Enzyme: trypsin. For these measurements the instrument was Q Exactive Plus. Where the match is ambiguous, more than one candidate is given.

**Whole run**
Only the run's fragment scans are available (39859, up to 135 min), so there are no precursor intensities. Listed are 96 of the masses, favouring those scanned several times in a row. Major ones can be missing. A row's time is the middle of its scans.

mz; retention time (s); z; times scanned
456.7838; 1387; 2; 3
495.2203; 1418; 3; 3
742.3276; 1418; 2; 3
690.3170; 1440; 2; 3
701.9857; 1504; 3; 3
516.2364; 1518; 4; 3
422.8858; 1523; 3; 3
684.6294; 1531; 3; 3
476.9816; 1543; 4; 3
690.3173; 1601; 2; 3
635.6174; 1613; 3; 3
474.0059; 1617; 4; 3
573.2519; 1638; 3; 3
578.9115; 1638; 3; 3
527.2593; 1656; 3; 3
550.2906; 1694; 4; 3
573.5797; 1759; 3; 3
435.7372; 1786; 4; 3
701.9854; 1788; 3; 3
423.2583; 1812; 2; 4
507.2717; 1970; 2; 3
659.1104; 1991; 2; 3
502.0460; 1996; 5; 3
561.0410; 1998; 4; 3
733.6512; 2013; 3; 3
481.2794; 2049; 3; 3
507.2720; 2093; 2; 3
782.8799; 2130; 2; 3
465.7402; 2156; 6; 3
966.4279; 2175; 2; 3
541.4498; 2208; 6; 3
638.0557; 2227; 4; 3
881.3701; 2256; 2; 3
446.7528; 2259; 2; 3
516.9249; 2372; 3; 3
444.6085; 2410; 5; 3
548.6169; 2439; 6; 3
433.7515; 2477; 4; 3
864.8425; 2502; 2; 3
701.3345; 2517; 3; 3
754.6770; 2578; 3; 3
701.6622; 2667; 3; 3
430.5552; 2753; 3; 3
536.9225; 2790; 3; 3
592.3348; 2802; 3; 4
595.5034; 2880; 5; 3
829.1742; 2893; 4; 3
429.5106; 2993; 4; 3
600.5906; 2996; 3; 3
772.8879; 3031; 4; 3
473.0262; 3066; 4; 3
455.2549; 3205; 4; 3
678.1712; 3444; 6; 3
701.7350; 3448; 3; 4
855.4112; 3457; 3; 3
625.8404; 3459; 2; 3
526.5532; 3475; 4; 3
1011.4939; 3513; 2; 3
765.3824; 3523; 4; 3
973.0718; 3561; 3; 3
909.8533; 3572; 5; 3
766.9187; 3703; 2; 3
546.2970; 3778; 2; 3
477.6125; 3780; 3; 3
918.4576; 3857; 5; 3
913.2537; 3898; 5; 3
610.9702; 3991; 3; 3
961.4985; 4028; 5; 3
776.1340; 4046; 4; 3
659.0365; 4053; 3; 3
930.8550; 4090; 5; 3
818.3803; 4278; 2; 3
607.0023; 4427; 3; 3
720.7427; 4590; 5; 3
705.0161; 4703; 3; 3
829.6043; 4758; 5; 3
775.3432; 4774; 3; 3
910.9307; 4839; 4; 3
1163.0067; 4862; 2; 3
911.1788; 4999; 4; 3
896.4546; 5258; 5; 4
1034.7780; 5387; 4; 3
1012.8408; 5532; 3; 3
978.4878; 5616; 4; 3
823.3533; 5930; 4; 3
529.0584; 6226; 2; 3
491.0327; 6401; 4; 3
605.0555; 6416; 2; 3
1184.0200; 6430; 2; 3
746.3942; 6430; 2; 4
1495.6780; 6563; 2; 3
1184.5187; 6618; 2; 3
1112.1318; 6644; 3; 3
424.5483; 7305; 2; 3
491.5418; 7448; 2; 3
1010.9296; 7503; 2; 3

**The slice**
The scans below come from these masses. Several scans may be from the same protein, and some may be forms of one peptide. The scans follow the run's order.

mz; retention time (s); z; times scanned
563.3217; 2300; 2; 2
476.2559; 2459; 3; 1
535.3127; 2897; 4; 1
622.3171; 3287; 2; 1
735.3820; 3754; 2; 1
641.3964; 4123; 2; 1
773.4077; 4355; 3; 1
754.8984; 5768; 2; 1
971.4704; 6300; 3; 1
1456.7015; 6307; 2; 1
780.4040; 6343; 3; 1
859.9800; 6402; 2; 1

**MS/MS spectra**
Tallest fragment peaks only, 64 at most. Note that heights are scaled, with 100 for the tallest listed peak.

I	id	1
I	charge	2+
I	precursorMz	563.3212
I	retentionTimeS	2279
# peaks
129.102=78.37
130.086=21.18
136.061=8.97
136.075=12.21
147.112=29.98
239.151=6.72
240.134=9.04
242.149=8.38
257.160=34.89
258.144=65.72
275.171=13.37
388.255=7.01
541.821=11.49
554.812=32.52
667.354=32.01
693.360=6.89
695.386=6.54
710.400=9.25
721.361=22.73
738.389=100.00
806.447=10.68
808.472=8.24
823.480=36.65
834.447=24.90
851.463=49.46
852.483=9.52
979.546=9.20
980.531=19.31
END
Putative peptide: (+43.01)-AREVPAAIQK
Conf.: long shot, 30%
Could also be: anything else - likely, 70%
Identified fragments:
y1 147.11
y2 275.17
y3 388.26
b6 667.35
b7 738.39
b8 851.46
y1-H2O 129.10
y1-NH3 130.09
y2-H2O 257.16
y2-NH3 258.14
b7-NH3 721.36
b8-NH3 834.45
a8 823.48
precursor-NH3++ 554.81
int PAA 240.13
int IQ 242.15

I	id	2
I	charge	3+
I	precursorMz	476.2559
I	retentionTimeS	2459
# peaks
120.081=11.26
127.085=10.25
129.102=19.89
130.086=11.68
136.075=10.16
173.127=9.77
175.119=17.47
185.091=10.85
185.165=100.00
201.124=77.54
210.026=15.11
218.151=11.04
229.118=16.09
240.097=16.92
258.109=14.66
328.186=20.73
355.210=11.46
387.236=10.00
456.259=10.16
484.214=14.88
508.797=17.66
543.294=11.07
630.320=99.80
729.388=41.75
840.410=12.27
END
Putative peptide: LVDIEQVSSTHAK
Conf.: near certain, 98%
Identified fragments:
y2 218.15
y3 355.21
y4 456.26
y5 543.29
y6 630.32
y7 729.39
b3 328.19
y1-H2O 129.10
y1-NH3 130.09
y2-NH3 201.12
y8-NH3 840.41
a2 185.17
int DI 229.12
int EQ-H2O 240.10
int EQ 258.11

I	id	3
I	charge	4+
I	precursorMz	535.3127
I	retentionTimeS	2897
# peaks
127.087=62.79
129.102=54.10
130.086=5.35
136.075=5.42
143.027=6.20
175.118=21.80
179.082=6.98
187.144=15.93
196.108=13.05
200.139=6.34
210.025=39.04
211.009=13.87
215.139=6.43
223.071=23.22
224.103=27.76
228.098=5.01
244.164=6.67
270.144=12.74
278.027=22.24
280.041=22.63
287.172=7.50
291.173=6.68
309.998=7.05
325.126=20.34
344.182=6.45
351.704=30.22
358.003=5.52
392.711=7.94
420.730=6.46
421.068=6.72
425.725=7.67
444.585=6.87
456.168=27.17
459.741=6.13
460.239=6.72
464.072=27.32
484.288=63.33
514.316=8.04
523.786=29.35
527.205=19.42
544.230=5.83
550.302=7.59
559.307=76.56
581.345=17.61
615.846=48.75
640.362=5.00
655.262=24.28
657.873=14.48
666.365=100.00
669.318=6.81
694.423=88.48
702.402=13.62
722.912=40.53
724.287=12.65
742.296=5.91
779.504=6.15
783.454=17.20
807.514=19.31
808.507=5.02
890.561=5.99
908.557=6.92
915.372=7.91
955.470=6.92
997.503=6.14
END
Putative peptide: RVVEPLITLAKTDSVANRR
Conf.: near certain, 99%
Identified fragments:
y1 175.12
y6 702.40
y6++ 351.70
y8++ 459.74
y9++ 523.79
y10++ 559.31
y11++ 615.85
y12++ 666.37
y12+++ 444.59
y13++ 722.91
b4 484.29
b5 581.35
b5++ 291.17
b6 694.42
b7 807.51
b8 908.56
y10-H2O++ 550.30
int IT-CO 187.14
int AK 200.14
int IT 215.14
y8++ isotope 460.24

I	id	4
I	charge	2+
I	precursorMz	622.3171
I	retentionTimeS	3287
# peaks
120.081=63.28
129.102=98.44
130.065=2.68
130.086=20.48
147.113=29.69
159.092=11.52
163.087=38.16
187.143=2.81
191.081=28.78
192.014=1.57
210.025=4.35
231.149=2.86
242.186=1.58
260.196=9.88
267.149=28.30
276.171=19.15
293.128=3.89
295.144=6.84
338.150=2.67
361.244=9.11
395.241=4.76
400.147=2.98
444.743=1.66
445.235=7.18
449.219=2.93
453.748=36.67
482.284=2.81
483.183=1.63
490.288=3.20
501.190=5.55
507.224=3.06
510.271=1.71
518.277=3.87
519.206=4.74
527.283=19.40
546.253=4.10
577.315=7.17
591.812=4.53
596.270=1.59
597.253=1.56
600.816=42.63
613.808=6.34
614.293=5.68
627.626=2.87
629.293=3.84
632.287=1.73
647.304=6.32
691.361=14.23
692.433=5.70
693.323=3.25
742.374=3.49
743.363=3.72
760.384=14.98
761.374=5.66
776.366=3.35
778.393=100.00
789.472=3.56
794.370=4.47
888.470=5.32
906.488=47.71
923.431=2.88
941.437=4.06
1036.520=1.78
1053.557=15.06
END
Putative peptide: (+43.01)-FFKSNSETIK
Conf.: very likely, 90%
Identified fragments:
y1 147.11
y2 260.20
y3 361.24
y4 490.29
y5 577.32
y6 691.36
y7 778.39
y8 906.49
y8++ 453.75
y9 1053.56
y9++ 527.28
b1 191.08
b2 338.15
y1-H2O 129.10
y1-NH3 130.09
y2-H2O 242.19
y7-H2O 760.38
y7-NH3 761.37
y8-H2O 888.47
y8-H2O++ 444.74
y8-NH3++ 445.24
y9-H2O++ 518.28
b3-NH3 449.22
a1 163.09
precursor-NH3++ 613.81
int FK 276.17
imm F 120.08

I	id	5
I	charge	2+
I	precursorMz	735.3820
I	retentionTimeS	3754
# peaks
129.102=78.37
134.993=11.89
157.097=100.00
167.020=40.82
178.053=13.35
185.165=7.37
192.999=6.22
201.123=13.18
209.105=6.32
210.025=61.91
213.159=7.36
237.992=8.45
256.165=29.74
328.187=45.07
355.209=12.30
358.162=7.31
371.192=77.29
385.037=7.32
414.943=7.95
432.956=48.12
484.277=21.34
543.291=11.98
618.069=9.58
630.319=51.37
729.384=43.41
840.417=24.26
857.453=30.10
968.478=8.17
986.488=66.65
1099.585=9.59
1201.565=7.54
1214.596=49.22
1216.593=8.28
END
Compared with scan 2, this peptide measures about 43.00 Da heavier. Shared peaks include scan 2's y3, y5, y6 and y7. Shifted by that mass: that scan's b3 to 371.19.
Putative peptide: (+43.01)-LVDIEQVSSTHAK
Conf.: very likely, 90%
Identified fragments:
y3 355.21
y5 543.29
y6 630.32
y7 729.38
y8 857.45
y9 986.49
y10 1099.59
y11 1214.60
b1 157.10
b2 256.17
b3 371.19
b4 484.28
y2-NH3 201.12
y8-NH3 840.42
y9-H2O 968.48
a1 129.10
int HA 209.11
int VDI 328.19
int DIE 358.16

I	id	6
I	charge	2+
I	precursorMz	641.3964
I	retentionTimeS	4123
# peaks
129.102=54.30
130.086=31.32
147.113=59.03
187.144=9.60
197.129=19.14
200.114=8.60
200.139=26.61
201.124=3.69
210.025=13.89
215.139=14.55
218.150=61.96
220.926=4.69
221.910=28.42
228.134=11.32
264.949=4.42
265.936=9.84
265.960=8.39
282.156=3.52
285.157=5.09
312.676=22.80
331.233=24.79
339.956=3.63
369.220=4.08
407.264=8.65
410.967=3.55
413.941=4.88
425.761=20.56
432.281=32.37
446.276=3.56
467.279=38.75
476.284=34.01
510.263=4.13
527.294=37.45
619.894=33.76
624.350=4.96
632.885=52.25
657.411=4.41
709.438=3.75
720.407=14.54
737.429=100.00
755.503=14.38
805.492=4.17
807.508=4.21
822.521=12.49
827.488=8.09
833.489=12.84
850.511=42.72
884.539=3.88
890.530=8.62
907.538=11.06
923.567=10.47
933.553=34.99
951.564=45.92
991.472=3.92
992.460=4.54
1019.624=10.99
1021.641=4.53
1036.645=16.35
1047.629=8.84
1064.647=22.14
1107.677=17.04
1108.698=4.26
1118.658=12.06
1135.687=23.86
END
Putative peptide: (+43.01)-RVVEPLITLAK
Conf.: very likely, 85%
Could also be: anything else - long shot, 15%
Identified fragments:
y1 147.11
y2 218.15
y3 331.23
y4 432.28
y7 755.50
y8 884.54
b1 200.11
b4 527.29
b5 624.35
b5++ 312.68
b6 737.43
b6++ 369.22
b7 850.51
b7++ 425.76
b8 951.56
b8++ 476.28
b9 1064.65
b10 1135.69
y1-H2O 129.10
y1-NH3 130.09
y2-H2O 200.14
y2-NH3 201.12
b2-NH3 282.16
b4-NH3 510.26
b6-NH3 720.41
b7-NH3 833.49
b8-H2O 933.55
b8-H2O++ 467.28
b10-NH3 1118.66
a6 709.44
a7 822.52
a8 923.57
a9 1036.65
precursor-NH3++ 632.89
int IT-CO 187.14
int IT-H2O 197.13
int IT 215.14

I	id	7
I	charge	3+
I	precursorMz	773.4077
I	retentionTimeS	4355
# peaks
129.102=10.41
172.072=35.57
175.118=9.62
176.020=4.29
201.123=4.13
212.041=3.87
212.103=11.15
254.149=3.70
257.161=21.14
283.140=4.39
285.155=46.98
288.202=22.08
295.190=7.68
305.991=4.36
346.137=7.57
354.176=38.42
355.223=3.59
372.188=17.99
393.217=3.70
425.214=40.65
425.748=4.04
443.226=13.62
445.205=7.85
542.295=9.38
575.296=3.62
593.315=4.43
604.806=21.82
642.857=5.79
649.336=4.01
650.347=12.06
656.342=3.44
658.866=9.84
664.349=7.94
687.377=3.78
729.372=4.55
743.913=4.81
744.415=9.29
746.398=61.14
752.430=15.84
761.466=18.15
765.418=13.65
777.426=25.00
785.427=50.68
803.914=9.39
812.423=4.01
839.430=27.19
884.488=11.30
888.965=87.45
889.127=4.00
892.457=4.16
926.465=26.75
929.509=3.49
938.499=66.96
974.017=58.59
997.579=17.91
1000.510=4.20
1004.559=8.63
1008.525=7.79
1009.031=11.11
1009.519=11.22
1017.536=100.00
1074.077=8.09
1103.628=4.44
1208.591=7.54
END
Putative peptide: (+43.01)-GALSAVVADSRGVTVDKMTELR
Conf.: very likely, 90%
Identified fragments:
y1 175.12
y2 288.20
y5 649.34
y6 777.43
y7 892.46
y13++ 746.40
y14++ 803.91
y15++ 839.43
y16++ 888.97
y17++ 938.50
y18++ 974.02
y19++ 1017.54
y20++ 1074.08
b2 172.07
b3 285.16
b4 372.19
b5 443.23
b6 542.30
b14++ 664.35
y19-H2O++ 1008.53
y19-NH3++ 1009.03
b4-H2O 354.18
b5-H2O 425.21
a3 257.16
int LS 201.12

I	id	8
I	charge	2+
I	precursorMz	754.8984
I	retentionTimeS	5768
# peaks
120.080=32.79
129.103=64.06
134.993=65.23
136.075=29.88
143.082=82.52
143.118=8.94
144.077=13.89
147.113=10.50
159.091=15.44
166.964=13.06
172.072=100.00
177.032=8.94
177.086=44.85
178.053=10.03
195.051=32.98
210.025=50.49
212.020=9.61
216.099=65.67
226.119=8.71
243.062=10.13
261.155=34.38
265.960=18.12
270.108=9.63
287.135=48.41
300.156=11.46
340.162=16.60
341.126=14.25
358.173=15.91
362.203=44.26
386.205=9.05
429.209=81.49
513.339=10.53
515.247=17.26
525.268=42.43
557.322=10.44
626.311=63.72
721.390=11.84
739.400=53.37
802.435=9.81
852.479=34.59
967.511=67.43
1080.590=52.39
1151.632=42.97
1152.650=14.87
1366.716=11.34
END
Putative peptide: (+43.01)-VSQALDILTYTNK
Conf.: very likely, 90%
Identified fragments:
y1 147.11
y2 261.16
y3 362.20
y4 525.27
y5 626.31
y6 739.40
y7 852.48
y8 967.51
y9 1080.59
y10 1151.63
y12 1366.72
b1 143.08
b3 358.17
b4 429.21
y1-H2O 129.10
y6-H2O 721.39
b3-H2O 340.16
int SQ 216.10
int SQA 287.14
int ALD 300.16
imm Y 136.08

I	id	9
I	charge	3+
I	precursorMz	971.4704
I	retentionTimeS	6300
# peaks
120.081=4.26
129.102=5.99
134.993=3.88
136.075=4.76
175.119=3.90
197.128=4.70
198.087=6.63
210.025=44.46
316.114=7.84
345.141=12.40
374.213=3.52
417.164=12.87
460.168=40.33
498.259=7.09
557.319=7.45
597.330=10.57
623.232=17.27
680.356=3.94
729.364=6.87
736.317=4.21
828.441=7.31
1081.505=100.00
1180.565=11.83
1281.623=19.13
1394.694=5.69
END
Putative peptide: (+43.01)-TAEDYLGEPVTEAVITVPAYFNDAQR
Conf.: toss-up, 40%
Could also be: anything else - toss-up, 60%
Identified fragments:
y1 175.12
y3 374.21
y9 1081.51
y10 1180.57
y11 1281.62
y12 1394.69
b3 345.14
b4 460.17
b5 623.23
b6 736.32
b2-H2O 198.09
int PV 197.13
int AED 316.11
int PVTEA 498.26
imm F 120.08
imm Y 136.08

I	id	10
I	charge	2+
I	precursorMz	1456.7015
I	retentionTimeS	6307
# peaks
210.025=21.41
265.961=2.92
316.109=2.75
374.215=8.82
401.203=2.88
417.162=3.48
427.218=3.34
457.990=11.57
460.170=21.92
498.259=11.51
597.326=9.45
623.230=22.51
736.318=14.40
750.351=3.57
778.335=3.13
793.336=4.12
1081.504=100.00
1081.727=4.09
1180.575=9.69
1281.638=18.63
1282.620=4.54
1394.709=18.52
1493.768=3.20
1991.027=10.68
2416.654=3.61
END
Putative peptide: (+43.01)-TAEDYLGEPVTEAVITVPAYFNDAQR
Conf.: toss-up, 40%
Could also be: anything else - toss-up, 60%
Identified fragments:
y3 374.22
y6 750.35
y9 1081.50
y10 1180.58
y11 1281.64
y12 1394.71
y13 1493.77
y18 1991.03
b4 460.17
b5 623.23
b6 736.32
b7 793.34
int VTEA 401.20
int EPVT 427.22
int PVTEA 498.26
int PVTEAV 597.33

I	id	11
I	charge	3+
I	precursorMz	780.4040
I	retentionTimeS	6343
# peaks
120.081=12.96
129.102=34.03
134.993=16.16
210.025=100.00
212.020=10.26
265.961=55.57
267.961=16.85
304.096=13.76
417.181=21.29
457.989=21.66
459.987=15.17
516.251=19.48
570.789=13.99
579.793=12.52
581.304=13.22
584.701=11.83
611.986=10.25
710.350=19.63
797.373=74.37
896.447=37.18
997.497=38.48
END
Putative peptide: (+43.01)-MELVLKDAQSALTVSETTFGR
Conf.: long shot, 35%
Could also be: anything else - likely, 65%
Identified fragments:
y5 581.30
y6 710.35
y7 797.37
y8 896.45
y9 997.50
b2 304.10
b3 417.18
b4 516.25
b10++ 579.79
b10-H2O++ 570.79
imm F 120.08

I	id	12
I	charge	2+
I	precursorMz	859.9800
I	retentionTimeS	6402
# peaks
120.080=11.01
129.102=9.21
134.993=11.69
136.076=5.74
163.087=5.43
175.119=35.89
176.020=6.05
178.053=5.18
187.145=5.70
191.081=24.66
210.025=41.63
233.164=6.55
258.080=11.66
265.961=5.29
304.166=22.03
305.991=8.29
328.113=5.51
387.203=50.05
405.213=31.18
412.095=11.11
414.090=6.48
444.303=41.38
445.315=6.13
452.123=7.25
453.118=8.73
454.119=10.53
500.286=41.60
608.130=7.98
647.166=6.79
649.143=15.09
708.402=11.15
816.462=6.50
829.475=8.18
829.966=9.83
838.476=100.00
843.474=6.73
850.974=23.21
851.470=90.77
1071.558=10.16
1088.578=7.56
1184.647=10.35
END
Putative peptide: (+43.01)-FITIINNTLSDIRR
Conf.: toss-up, 40%
Could also be: anything else - toss-up, 60%
Identified fragments:
y1 175.12
y3 444.30
y9 1088.58
y12++ 708.40
b1 191.08
b2 304.17
b3 405.21
y7-NH3 843.47
y9-NH3 1071.56
y10-NH3 1184.65
b3-H2O 387.20
b4-H2O 500.29
a1 163.09
precursor-H2O++ 850.97
precursor-NH3++ 851.47
imm F 120.08

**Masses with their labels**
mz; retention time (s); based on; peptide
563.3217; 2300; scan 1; (+43.01)-AREVPAAIQK (only a guess)
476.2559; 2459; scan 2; LVDIEQVSSTHAK
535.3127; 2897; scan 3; RVVEPLITLAKTDSVANRR
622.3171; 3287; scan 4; (+43.01)-FFKSNSETIK
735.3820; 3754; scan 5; (+43.01)-LVDIEQVSSTHAK
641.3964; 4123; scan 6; (+43.01)-RVVEPLITLAK
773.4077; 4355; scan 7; (+43.01)-GALSAVVADSRGVTVDKMTELR
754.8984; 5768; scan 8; (+43.01)-VSQALDILTYTNK
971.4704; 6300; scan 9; (+43.01)-TAEDYLGEPVTEAVITVPAYFNDAQR (only a guess)
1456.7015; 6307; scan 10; (+43.01)-TAEDYLGEPVTEAVITVPAYFNDAQR (only a guess)
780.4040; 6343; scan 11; (+43.01)-MELVLKDAQSALTVSETTFGR (only a guess)
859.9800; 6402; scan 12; (+43.01)-FITIINNTLSDIRR (only a guess)